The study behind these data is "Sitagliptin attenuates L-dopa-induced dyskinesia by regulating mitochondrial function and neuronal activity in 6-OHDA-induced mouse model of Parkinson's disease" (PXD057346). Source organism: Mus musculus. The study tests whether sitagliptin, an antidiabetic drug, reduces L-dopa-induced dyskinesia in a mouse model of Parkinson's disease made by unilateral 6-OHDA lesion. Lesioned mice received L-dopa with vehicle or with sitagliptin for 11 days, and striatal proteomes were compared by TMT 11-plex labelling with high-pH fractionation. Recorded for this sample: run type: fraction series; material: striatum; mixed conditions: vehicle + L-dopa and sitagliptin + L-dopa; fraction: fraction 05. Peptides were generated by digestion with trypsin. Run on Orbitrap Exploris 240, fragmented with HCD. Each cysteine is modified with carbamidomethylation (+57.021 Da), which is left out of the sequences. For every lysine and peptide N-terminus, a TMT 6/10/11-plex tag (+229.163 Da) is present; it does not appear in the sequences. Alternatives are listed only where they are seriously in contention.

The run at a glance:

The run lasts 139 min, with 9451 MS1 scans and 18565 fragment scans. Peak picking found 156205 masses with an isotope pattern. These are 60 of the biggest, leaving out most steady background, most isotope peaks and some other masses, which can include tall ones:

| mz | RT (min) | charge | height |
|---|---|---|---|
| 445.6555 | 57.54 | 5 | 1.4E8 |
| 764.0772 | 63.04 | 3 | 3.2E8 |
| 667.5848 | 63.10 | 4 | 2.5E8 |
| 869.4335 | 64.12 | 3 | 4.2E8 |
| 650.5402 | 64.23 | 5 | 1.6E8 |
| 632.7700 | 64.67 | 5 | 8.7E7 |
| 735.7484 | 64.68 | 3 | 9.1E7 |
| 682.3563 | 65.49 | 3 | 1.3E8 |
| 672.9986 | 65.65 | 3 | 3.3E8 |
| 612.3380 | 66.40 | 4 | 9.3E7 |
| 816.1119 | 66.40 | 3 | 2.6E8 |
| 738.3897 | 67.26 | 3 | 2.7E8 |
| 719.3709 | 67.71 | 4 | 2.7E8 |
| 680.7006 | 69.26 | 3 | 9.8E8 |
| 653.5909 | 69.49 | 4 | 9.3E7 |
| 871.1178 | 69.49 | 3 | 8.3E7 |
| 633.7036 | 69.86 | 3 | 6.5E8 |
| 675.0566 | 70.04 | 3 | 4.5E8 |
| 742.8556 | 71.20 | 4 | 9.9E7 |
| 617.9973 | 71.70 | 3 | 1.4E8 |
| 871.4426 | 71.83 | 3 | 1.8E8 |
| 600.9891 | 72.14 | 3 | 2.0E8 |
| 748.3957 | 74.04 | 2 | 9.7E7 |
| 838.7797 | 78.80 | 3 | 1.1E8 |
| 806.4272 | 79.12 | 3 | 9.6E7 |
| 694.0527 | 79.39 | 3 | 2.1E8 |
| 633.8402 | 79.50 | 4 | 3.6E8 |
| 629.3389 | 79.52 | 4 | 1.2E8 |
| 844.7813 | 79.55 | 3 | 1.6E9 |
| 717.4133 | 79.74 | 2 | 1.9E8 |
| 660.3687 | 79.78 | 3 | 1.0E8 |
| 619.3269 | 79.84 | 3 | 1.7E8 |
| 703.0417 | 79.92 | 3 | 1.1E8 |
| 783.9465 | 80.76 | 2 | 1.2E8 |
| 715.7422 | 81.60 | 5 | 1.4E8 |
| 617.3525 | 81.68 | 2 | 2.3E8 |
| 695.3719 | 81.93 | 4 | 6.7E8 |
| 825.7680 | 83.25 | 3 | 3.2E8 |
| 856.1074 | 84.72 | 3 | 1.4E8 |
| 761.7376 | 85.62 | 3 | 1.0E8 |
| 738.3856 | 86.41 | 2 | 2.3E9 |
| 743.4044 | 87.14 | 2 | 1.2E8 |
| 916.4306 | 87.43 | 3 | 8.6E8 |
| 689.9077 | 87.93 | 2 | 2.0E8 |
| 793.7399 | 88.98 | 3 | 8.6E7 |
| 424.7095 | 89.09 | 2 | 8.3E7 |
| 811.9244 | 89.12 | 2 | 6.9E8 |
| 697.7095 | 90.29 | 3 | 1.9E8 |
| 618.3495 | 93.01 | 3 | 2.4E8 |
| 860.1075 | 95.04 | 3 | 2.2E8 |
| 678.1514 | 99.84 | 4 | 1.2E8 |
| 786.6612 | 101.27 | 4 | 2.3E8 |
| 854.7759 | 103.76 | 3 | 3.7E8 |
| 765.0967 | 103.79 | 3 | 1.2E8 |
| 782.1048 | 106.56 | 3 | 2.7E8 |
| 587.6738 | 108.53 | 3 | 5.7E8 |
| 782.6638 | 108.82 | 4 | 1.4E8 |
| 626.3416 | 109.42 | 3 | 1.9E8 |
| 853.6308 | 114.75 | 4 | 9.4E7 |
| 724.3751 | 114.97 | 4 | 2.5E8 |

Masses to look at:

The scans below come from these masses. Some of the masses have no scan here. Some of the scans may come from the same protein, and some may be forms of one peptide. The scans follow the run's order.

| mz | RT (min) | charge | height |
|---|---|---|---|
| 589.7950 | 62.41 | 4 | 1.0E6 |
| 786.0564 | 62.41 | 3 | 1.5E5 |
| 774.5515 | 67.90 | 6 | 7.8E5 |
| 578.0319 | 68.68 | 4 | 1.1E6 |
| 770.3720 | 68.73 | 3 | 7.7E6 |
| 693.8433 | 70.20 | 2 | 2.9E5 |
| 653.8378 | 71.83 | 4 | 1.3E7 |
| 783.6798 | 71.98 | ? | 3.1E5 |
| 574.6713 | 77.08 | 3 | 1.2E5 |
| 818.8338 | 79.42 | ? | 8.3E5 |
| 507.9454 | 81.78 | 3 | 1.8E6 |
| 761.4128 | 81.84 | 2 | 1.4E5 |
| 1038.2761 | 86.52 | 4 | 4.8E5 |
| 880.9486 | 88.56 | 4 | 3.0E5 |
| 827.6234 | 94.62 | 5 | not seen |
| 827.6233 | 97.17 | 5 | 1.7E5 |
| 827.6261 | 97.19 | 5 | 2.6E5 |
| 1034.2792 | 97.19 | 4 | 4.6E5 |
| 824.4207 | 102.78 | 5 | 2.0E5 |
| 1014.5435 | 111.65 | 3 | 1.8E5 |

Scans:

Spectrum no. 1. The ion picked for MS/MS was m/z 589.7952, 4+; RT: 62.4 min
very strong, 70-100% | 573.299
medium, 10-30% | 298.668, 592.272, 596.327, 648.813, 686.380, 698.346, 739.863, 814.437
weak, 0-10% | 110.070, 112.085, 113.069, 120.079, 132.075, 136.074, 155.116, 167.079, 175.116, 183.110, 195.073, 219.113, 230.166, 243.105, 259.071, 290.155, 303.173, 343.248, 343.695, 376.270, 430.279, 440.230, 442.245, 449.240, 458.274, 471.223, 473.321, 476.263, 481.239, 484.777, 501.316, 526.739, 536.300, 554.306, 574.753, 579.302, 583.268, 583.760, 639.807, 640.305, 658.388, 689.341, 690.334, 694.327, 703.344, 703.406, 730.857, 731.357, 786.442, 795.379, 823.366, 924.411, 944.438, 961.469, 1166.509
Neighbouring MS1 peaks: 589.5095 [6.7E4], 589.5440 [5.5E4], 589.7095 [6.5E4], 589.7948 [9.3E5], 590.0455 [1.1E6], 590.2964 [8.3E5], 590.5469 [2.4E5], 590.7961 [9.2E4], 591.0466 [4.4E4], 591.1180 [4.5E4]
Potential peptides:
1. IDDLQM(ox)VLNQTEDHRQR: 99%
From: V-type proton ATPase 116 kDa subunit a 1 (Atp6v0a1, Q9Z1G4)
Peak identities: 573.299 b3 | 686.380 b4 | 298.668 y4^2 | 814.437 b5 | 596.327 y4 | 648.813 y10^2 | 592.272 y9^2 | 698.346 y11^2 | 458.274 b2 | 579.302 y4-17 | 175.116 y1 | 583.760 y9-17^2 | 640.305 y10-17^2 | 230.166 whole tag | 303.173 y2 | 110.070 H immonium | 924.411 y7-17 | 343.248 b1 | 961.469 b6 | 243.105 internal NQ | 290.155 y4-17^2 | 786.442 a5 | 639.807 y10-18^2 | 658.388 a4 | 689.341 y11-18^2 | 471.223 y7^2 | 694.327 y5-17 | 526.739 y8-17^2 | 1166.509 y9-17 | 823.366 y6-17 | 583.268 y9-18^2 | 112.085 R-17 immonium | 430.279 a2 | 944.438 b6-17 | 442.245 y3-17

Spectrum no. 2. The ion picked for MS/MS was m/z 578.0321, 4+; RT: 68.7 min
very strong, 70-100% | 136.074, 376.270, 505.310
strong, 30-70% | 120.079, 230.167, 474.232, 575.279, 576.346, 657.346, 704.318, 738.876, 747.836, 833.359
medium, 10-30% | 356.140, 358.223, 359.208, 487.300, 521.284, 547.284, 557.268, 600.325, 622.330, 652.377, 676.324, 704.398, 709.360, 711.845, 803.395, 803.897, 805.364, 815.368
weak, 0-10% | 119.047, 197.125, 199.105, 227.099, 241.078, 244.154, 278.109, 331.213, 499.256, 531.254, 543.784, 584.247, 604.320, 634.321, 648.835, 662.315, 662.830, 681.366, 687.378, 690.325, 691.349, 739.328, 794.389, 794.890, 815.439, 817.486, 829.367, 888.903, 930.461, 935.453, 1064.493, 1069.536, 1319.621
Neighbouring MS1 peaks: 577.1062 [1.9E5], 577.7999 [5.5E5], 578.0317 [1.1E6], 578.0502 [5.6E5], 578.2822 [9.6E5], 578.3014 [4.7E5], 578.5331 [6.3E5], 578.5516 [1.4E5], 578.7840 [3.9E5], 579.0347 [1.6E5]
Potential peptides:
1. EDTEEYNLRDYFEK: 99%
From: Heterogeneous nuclear ribonucleoprotein A3 (Hnrnpa3, Q8BG05)
Peak identities: 136.074 Y immonium | 505.310 y2 | 376.270 y1 | 120.079 F immonium | 474.232 b2 | 704.318 b4 | 575.279 b3 | 747.836 b10^2 | 833.359 b5 | 230.167 whole tag | 657.346 y8^2 | 738.876 y9^2 | 557.268 b3-18 | 676.324 a4 | 600.325 y7^2 | 652.377 y3 | 803.897 y10^2 isotope | 805.364 a5 | 487.300 y2-18 | 803.395 y10^2 | 547.284 a3 | 359.208 b1 | 930.461 y5 | 815.439 y4 | 543.784 y6^2 | 648.835 y8-17^2 | 829.367 b11^2 | 278.109 internal YN | 794.890 y10-17^2 | 244.154 y2-18^2 | 331.213 a1 | 1069.536 y6-17 | 794.389 y10-18^2 | 499.256 internal NLRD | 739.328 b10-17^2 | 690.325 b9^2

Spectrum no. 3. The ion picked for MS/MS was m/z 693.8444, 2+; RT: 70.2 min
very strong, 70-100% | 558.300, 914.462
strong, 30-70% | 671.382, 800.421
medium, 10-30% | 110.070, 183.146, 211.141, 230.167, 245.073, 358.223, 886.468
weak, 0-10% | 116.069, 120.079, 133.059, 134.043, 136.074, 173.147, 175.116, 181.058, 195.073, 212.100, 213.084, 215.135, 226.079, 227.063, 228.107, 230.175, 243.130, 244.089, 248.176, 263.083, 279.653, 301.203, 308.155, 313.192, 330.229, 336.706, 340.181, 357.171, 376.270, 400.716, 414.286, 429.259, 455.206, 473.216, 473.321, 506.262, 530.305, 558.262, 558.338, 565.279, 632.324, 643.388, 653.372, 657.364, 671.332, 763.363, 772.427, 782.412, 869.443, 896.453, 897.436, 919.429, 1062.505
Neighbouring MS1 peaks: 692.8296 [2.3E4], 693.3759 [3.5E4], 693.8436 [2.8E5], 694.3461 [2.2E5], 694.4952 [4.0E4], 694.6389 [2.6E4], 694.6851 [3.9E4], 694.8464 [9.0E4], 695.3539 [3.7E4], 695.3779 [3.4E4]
Potential peptides:
1. QAEIENPLED: 99%
From: V-type proton ATPase 116 kDa subunit a 1 (Atp6v0a1, Q9Z1G4)
Peak identities: 914.462 b6 | 558.300 b3 | 800.421 b5 | 671.382 b4 | 183.146 internal PL-28 | 230.167 whole tag | 886.468 a6 | 245.073 y2-18 | 211.141 internal PL | 358.223 b1 | 429.259 b2 | 772.427 a5 | 530.305 a3 | 340.181 internal PLE | 226.079 internal EN-18 | 243.130 internal EI | 897.436 b6-17 | 643.388 a4 | 134.043 y1 | 244.089 internal EN | 473.216 y4 | 330.229 a1 | 896.453 b6-18 | 653.372 b4-18 | 357.171 internal IEN | 263.083 y2 | 212.100 internal NP | 455.206 y4-18 | 215.135 internal EI-28 | 782.412 b5-18

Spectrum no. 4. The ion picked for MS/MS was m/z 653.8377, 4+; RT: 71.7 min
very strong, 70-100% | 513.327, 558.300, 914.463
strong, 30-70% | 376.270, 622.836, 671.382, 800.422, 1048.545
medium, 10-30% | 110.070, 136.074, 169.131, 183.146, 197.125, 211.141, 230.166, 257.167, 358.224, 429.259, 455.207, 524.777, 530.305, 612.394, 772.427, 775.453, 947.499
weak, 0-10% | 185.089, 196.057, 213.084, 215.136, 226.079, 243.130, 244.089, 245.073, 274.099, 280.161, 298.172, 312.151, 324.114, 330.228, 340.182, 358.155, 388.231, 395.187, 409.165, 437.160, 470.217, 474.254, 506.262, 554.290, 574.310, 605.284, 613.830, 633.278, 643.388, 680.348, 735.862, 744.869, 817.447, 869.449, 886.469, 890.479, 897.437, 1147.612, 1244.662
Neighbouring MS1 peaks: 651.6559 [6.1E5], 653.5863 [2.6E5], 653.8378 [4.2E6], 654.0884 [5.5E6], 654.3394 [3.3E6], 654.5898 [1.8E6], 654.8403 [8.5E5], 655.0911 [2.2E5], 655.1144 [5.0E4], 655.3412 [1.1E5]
Relative to scan 3, this peptide measures about 1225.65 Da heavier. Recurring here: scan 3's b1, b2, b3, b4, b5 and b6.
Potential peptides:
1. QAEIENPLEDPVTGDYVHK: 99%
From: V-type proton ATPase 116 kDa subunit a 1 (Atp6v0a1, Q9Z1G4)
Peak identities: 558.300 b3 | 513.327 y2 | 914.463 b6 | 800.422 b5 | 671.382 b4 | 376.270 y1 | 1048.545 y7 | 622.836 y9^2 | 183.146 internal PL-28 | 947.499 y6 | 612.394 y3 | 169.131 internal PV-28 | 524.777 y7^2 | 775.453 y4 | 230.166 whole tag | 429.259 b2 | 257.167 y2^2 | 358.224 b1 | 455.207 internal PLED | 197.125 internal PV | 211.141 internal PL | 530.305 a3 | 136.074 Y immonium | 110.070 H immonium | 772.427 a5 | 226.079 internal EN-18 | 274.099 internal TGD | 1244.662 y9 | 886.469 a6 | 890.479 y5 | 897.437 b6-17 | 643.388 a4 | 470.217 internal PVTGD | 213.084 internal DP | 474.254 y6^2 | 340.182 internal PLE | 298.172 internal PVT | 244.089 internal EN | 245.073 internal ED | 1147.612 y8 | 613.830 y9-18^2 | 574.310 y8^2 | 185.089 internal DP-28 | 243.130 internal EI | 312.151 internal DPV | 680.348 y10^2 | 633.278 internal PVTGDY | 437.160 internal TGDY | 330.228 a1 | 388.231 y4^2 | 358.155 internal LED | 280.161 internal PVT-18 | 744.869 y11^2 | 215.136 internal EI-28 | 735.862 y11-18^2

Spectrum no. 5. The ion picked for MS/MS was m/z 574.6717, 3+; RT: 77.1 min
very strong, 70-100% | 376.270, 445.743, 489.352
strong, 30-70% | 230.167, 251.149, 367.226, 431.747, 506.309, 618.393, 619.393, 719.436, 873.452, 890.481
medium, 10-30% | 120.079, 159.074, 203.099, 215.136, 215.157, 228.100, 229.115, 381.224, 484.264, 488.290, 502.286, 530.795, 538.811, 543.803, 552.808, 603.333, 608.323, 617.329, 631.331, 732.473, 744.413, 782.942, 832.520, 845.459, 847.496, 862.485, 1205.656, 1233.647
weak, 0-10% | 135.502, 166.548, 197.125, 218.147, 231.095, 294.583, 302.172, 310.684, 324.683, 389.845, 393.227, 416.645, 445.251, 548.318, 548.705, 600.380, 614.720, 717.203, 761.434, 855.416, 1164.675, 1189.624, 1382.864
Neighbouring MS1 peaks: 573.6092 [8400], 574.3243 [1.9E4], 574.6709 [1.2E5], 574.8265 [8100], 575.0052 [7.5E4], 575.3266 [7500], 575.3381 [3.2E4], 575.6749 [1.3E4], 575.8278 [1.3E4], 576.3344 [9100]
Potential peptides:
1. RN(deam)FLELTELK: 99%
From: V-type proton ATPase 116 kDa subunit a 1 (Atp6v0a1, Q9Z1G4)
Peak identities: 376.270 y1 | 445.743 b5^2 | 489.352 y2 | 719.436 y4 | 890.481 b5 | 618.393 y3 | 230.167 whole tag | 873.452 b5-17 | 251.149 b2^2 | 631.331 b3-17 | 543.803 b7-18^2 | 617.329 b8^2 | 744.413 b4-17 | 832.520 y5 | 484.264 b2-17 | 120.079 F immonium | 862.485 a5 | 381.224 b4^2 | 1205.656 a8 | 502.286 b6^2 | 1233.647 b8 | 215.136 internal LT | 203.099 internal TE-28 | 608.323 b8-18^2 | 552.808 b7^2 | 324.683 b3^2 | 231.095 internal TE | 600.380 y3-18 | 197.125 internal LT-18 | 761.434 b4

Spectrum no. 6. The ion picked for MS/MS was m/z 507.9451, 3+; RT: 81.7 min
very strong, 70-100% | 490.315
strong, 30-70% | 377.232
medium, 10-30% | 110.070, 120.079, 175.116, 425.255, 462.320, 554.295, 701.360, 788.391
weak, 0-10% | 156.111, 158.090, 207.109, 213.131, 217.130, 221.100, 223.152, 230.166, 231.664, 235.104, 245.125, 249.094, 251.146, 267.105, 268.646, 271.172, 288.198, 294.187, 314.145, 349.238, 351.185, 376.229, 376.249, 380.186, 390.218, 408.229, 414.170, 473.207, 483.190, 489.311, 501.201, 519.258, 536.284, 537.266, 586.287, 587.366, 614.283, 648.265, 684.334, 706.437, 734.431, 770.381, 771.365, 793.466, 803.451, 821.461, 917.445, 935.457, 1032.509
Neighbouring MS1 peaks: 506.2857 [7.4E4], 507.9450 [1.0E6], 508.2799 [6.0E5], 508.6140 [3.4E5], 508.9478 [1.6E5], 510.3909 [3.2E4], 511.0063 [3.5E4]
Potential peptides:
1. FLPFSFEHIR: 99%
From: V-type proton ATPase 116 kDa subunit a 1 (Atp6v0a1, Q9Z1G4)
Peak identities: 490.315 b2 | 377.232 b1 | 120.079 F immonium | 788.391 y6 | 425.255 y3 | 554.295 y4 | 110.070 H immonium | 175.116 y1 | 701.360 y5 | 462.320 a2 | 230.166 whole tag | 935.457 y7 | 349.238 a1 | 734.431 b4 | 288.198 y2 | 408.229 y3-17 | 207.109 internal FS-28 | 267.105 internal EH | 501.201 internal SFEH | 821.461 b5 | 213.131 y3^2 | 706.437 a4 | 249.094 internal EH-18 | 414.170 internal FEH | 223.152 internal HI-28 | 803.451 b5-18 | 251.146 internal HI | 536.284 y4-18 | 771.365 y6-17 | 217.130 internal PF-28 | 587.366 b3 | 271.172 y2-17 | 770.381 y6-18 | 793.466 a5 | 380.186 internal EHI | 1032.509 y8 | 537.266 y4-17 | 158.090 y1-17 | 235.104 internal FS | 684.334 y5-17 | 245.125 internal PF | 268.646 y4-18^2 | 917.445 y7-18 | 351.185 y5^2

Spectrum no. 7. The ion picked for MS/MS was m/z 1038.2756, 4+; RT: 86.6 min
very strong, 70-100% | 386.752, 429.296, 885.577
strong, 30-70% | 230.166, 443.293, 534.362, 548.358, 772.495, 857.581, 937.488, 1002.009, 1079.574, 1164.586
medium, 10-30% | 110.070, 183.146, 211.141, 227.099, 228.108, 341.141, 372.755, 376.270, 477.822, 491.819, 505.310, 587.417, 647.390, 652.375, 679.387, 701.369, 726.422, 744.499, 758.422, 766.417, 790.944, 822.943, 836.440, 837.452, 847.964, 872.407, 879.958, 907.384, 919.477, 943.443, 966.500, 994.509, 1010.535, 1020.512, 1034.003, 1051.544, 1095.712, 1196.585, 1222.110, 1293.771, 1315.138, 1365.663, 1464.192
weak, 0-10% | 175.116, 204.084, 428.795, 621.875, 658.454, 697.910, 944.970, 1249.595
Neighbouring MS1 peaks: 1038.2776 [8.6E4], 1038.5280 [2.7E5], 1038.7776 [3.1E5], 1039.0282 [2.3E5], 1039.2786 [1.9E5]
Potential peptides:
1. KANIPIM(ox)DTGENPEVPFPRDM(ox)IDLEANFEK: 99%
From: V-type proton ATPase 116 kDa subunit a 1 (Atp6v0a1, Q9Z1G4)
Peak identities: 885.577 b4 | 386.752 b3^2 | 772.495 b3 | 443.293 b4^2 | 1002.009 y15-64^2 | 230.166 whole tag | 857.581 a4 | 1164.586 y18-64^2 | 548.358 b6^2 | 1079.574 y7 | 376.270 y1 | 1034.003 y15^2 | 505.310 y2 | 679.387 b8^2 | 652.375 y3 | 837.452 y5 | 919.477 b13-18^2 | 879.958 b12^2 | 587.417 b1 | 1095.712 b6 | 766.417 y4 | 227.099 internal PE | 1196.585 y18^2 | 491.819 b5^2 | 211.141 internal IP | 822.943 b11^2 | 183.146 internal IP-28 | 966.500 y6 | 341.141 internal ENP | 744.499 a3 | 758.422 b10^2 | 1293.771 b8-64 | 621.875 b7^2 | 658.454 b2

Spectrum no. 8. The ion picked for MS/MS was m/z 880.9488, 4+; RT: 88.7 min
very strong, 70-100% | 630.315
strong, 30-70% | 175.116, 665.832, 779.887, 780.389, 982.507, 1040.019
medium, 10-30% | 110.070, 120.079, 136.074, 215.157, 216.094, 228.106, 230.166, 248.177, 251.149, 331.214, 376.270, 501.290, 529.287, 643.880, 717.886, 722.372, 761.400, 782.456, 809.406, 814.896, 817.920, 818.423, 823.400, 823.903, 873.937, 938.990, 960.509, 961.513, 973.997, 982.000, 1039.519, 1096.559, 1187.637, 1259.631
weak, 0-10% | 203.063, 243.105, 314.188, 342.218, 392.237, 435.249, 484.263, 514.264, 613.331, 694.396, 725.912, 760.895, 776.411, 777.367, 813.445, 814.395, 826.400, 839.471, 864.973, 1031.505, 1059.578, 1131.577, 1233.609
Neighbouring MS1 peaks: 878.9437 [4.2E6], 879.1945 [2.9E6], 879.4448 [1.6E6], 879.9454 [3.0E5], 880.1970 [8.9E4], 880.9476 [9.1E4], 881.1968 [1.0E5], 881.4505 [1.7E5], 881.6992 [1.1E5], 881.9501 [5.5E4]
Potential peptides:
1. RDPLASTSSDALDSLQNSGTAQVFSLVAERR: 90%
From: E3 ubiquitin-protein ligase UBR3 (Ubr3, Q5U430)
Peak identities: 630.315 b10^2 | 780.389 b13^2 isotope | 982.507 y18^2 isotope | 779.887 b13^2 | 175.116 y1 | 665.832 b11^2 | 818.423 y15^2 isotope | 823.903 b14^2 isotope | 501.290 b2 | 982.000 y18^2 | 817.920 y15^2 | 251.149 b2^2 | 961.513 y8-17 isotope | 782.456 b5 | 230.166 whole tag | 814.896 b14-17^2 | 331.214 y2 | 1259.631 b10 | 960.509 y8-17 | 1039.519 y19^2 | 823.400 b14^2 | 809.406 y15-17^2 | 761.400 y14^2 isotope | 120.079 F immonium | 722.372 b12^2 | 529.287 b8^2 | 1187.637 y10-17 | 694.396 b4-17 | 514.264 y4-17 | 484.263 b2-17 | 813.445 y7-17 | 814.395 b14-18^2 | 1059.578 y9-17 | 613.331 y5-17 | 1131.577 y21^2 | 760.895 y14^2 | 243.105 internal QN | 435.249 b6^2 | 314.188 y2-17 | 203.063 internal SD

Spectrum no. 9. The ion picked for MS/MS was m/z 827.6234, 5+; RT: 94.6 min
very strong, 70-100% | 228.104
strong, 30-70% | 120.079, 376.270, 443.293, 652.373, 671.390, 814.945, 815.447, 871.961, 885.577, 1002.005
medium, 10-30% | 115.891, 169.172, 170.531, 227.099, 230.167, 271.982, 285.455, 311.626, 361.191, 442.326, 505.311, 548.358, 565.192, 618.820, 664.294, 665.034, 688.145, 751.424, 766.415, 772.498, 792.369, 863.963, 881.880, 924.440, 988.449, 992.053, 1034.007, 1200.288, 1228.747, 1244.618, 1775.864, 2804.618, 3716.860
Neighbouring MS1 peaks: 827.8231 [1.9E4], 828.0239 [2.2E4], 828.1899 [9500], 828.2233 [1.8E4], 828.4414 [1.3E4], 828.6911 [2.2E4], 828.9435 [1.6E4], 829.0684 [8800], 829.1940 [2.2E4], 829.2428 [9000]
Against scan 7, the neutral mass is about 15.99 Da lighter. The peaks in common include scan 7's b4, b4^2, b6^2, y1, y2, y3, y4 and y15^2. Shifted by that mass, divided by the ion's charge: that scan's b8^2 to 671.390, b11^2 to 814.945, b12^2 to 871.961.
Potential peptides:
1. KANIPIMDTGENPEVPFPRDM(ox)IDLEANFEK: 90%
From: V-type proton ATPase 116 kDa subunit a 1 (Atp6v0a1, Q9Z1G4)
Peak identities: 376.270 y1 | 443.293 b4^2 | 671.390 b8^2 | 885.577 b4 | 815.447 b11^2 isotope | 652.373 y3 | 814.945 b11^2 | 1002.005 y15-64^2 | 871.961 b12^2 | 120.079 F immonium | 230.167 whole tag | 766.415 y4 | 772.498 b3 | 548.358 b6^2 | 505.311 y2 | 1034.007 y15^2

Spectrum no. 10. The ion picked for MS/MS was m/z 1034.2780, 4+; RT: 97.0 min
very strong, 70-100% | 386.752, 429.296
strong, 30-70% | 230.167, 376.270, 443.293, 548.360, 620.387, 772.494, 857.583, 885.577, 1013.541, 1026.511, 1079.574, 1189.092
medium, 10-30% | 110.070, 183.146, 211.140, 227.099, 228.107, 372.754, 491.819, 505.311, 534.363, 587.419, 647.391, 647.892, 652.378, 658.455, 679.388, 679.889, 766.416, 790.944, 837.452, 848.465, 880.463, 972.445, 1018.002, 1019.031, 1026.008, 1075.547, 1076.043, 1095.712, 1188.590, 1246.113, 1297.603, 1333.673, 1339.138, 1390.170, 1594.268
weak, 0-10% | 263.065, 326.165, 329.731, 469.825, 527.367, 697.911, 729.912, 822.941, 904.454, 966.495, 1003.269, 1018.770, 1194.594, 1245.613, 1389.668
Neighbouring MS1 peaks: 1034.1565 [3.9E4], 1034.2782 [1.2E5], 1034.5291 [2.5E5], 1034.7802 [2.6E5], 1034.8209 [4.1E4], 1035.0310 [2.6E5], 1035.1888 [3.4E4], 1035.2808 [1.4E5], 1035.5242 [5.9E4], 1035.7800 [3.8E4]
Same neutral mass as scan 9, in a different charge state, but 2 min later. A modification may sit on another residue here, which would move the fragments between the two sites. Shared peaks include that scan's b3, b4, b4^2, b6^2, y1, y2, y3 and y4.
Potential peptides:
1. KANIPIM(ox)DTGENPEVPFPRDMIDLEANFEK: 99%
From: V-type proton ATPase 116 kDa subunit a 1 (Atp6v0a1, Q9Z1G4)
Peak identities: 386.752 b3^2 | 443.293 b4^2 | 772.494 b3 | 230.167 whole tag | 885.577 b4 | 857.583 a4 | 1026.511 y15^2 isotope | 1189.092 y18^2 isotope | 376.270 y1 | 548.360 b6^2 | 1079.574 y7 | 1076.043 y16^2 isotope | 837.452 y5 | 1026.008 y15^2 | 652.378 y3 | 679.889 b8^2 isotope | 1188.590 y18^2 | 183.146 internal IP-28 | 227.099 internal PE | 1246.113 y19^2 isotope | 505.311 y2 | 679.388 b8^2 | 491.819 b5^2 | 766.416 y4 | 1075.547 y16^2 | 587.419 b1 | 211.140 internal IP | 1095.712 b6 | 658.455 b2 | 1194.594 y8 | 329.731 b2^2 | 822.941 b11^2 | 966.495 y6 | 1245.613 y19^2 | 263.065 internal M(ox)D | 729.912 b9^2 | 326.165 internal PEV

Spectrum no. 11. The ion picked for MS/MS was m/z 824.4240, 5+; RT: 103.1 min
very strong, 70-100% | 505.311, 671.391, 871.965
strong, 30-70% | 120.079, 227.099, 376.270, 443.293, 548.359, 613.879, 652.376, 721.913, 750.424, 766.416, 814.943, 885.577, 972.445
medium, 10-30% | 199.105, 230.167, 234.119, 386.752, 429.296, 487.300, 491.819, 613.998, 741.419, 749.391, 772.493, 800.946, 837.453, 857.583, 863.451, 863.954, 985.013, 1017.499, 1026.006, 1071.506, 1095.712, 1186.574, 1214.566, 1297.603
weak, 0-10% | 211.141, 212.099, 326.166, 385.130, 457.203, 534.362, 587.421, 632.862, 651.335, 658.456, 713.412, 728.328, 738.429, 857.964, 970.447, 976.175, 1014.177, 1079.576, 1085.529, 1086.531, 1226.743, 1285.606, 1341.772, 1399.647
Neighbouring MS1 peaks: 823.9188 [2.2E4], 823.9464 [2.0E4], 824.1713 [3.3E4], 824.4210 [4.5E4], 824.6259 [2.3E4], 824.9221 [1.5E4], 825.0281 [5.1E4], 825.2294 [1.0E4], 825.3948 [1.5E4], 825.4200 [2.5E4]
Relative to scan 9, this peptide measures about 16.00 Da lighter. Recurring here: scan 9's b6^2, b8^2, b11^2, b12^2, y1, y2, y3 and y4. Moved by the same mass, divided by the ion's charge: that scan's y15^2 to 1026.006.
Potential peptides:
1. KANIPIMDTGENPEVPFPRDMIDLEANFEK: 99%
From: V-type proton ATPase 116 kDa subunit a 1 (Atp6v0a1, Q9Z1G4)
Peak identities: 505.311 y2 | 871.965 b12^2 | 671.391 b8^2 | 376.270 y1 | 652.376 y3 | 814.943 b11^2 | 227.099 internal PE | 443.293 b4^2 | 548.359 b6^2 | 613.879 b7^2 | 766.416 y4 | 885.577 b4 | 721.913 b9^2 | 750.424 b10^2 | 120.079 F immonium | 1017.499 y15-17^2 | 857.583 a4 | 1026.006 y15^2 | 230.167 whole tag | 386.752 b3^2 | 985.013 b14^2 | 741.419 b10-18^2 | 837.453 y5 | 491.819 b5^2 | 863.954 b12-17^2 isotope | 199.105 internal PE-28 | 772.493 b3 | 749.391 y4-17 | 863.451 b12-17^2 | 487.300 y2-18 | 1095.712 b6 | 587.421 b1 | 728.328 internal PRDMID | 1079.576 y7 | 1226.743 b7 | 326.166 internal PEV | 212.099 internal NP | 457.203 internal PIMD | 1341.772 b8 | 211.141 internal IP | 658.456 b2

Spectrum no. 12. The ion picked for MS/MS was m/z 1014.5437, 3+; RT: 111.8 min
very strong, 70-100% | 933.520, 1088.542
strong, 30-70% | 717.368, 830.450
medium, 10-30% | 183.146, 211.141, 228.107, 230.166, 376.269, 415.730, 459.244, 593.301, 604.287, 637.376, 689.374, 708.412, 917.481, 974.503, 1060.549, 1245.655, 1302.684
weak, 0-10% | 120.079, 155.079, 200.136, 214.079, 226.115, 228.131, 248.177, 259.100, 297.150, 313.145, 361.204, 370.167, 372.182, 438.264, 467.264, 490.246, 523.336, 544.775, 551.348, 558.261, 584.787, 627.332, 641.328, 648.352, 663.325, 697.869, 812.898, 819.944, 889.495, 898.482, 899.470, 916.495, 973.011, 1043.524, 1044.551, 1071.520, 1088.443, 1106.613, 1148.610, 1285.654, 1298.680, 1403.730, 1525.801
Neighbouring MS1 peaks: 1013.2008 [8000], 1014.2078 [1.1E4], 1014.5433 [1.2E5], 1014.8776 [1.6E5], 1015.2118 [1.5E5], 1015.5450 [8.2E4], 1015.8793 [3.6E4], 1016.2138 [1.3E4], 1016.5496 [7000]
Potential peptides:
1. MENILSGNPLLNLTGPSQPQANFK: 99%
From: Spliceosome-associated protein CWC15 homolog (Cwc15, Q9JHS9)
Peak identities: 933.520 y6 | 1088.542 b8 | 717.368 b4 | 830.450 b5 | 604.287 b3 | 637.376 y3 | 708.412 y4 | 376.269 y1 | 917.481 b6 | 974.503 b7 | 230.166 whole tag | 183.146 internal PL-28 | 211.141 internal PL | 1245.655 y9 | 1302.684 y10 | 1060.549 a8 | 689.374 a4 | 523.336 y2 | 1298.680 b10 | 467.264 y6^2 | 259.100 internal SGN | 226.115 internal QP | 438.264 internal NPLL | 916.495 y6-17 | 1403.730 y11 | 1044.551 y7-17 | 490.246 b2 | 228.131 internal NI | 1071.520 b8-17 | 899.470 b6-18 | 372.182 internal LSGN | 370.167 internal GPSQ | 313.145 internal PSQ | 297.150 internal PQA | 1285.654 y10-17 | 155.079 internal GP | 1525.801 b12 | 551.348 internal PLLNL | 120.079 F immonium | 361.204 b1 | 558.261 internal PQANF | 1148.610 y8 | 200.136 internal NI-28

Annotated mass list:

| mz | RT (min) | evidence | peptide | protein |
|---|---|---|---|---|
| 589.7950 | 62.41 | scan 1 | IDDLQM(ox)VLNQTEDHRQR | Atp6v0a1 |
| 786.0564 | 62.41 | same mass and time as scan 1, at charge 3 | IDDLQM(ox)VLNQTEDHRQR | Atp6v0a1 |
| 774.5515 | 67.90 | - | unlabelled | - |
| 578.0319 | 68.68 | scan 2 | EDTEEYNLRDYFEK | Hnrnpa3 |
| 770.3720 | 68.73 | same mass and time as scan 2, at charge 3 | EDTEEYNLRDYFEK | Hnrnpa3 |
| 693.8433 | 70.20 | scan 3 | QAEIENPLED | Atp6v0a1 |
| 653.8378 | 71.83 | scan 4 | QAEIENPLEDPVTGDYVHK | Atp6v0a1 |
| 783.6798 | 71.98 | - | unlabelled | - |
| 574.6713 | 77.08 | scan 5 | RN(deam)FLELTELK | Atp6v0a1 |
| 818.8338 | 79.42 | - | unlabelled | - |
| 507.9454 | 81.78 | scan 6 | FLPFSFEHIR | Atp6v0a1 |
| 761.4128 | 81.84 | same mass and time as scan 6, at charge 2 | FLPFSFEHIR | Atp6v0a1 |
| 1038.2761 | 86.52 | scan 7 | KANIPIM(ox)DTGENPEVPFPRDM(ox)IDLEANFEK | Atp6v0a1 |
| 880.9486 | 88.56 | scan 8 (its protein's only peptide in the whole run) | RDPLASTSSDALDSLQNSGTAQVFSLVAERR | Ubr3 (rests on one peptide) |
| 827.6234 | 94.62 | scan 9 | KANIPIMDTGENPEVPFPRDM(ox)IDLEANFEK | Atp6v0a1 |
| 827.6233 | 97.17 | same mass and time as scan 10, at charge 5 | KANIPIM(ox)DTGENPEVPFPRDMIDLEANFEK | Atp6v0a1 |
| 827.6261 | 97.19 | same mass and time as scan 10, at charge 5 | KANIPIM(ox)DTGENPEVPFPRDMIDLEANFEK | Atp6v0a1 |
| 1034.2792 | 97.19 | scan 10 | KANIPIM(ox)DTGENPEVPFPRDMIDLEANFEK | Atp6v0a1 |
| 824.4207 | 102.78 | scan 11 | KANIPIMDTGENPEVPFPRDMIDLEANFEK | Atp6v0a1 |
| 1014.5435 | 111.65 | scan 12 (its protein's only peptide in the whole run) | MENILSGNPLLNLTGPSQPQANFK | Cwc15 (rests on one peptide) |

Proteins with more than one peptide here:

- Scans 1, 3, 4, 5, 6, 7, 9, 10 and 11: 6 peptides of V-type proton ATPase 116 kDa subunit a 1 (Atp6v0a1, Q9Z1G4). These scans cover residues 74-103, 120-129, 206-224, 272-288 and 824-833 of its 839 residues.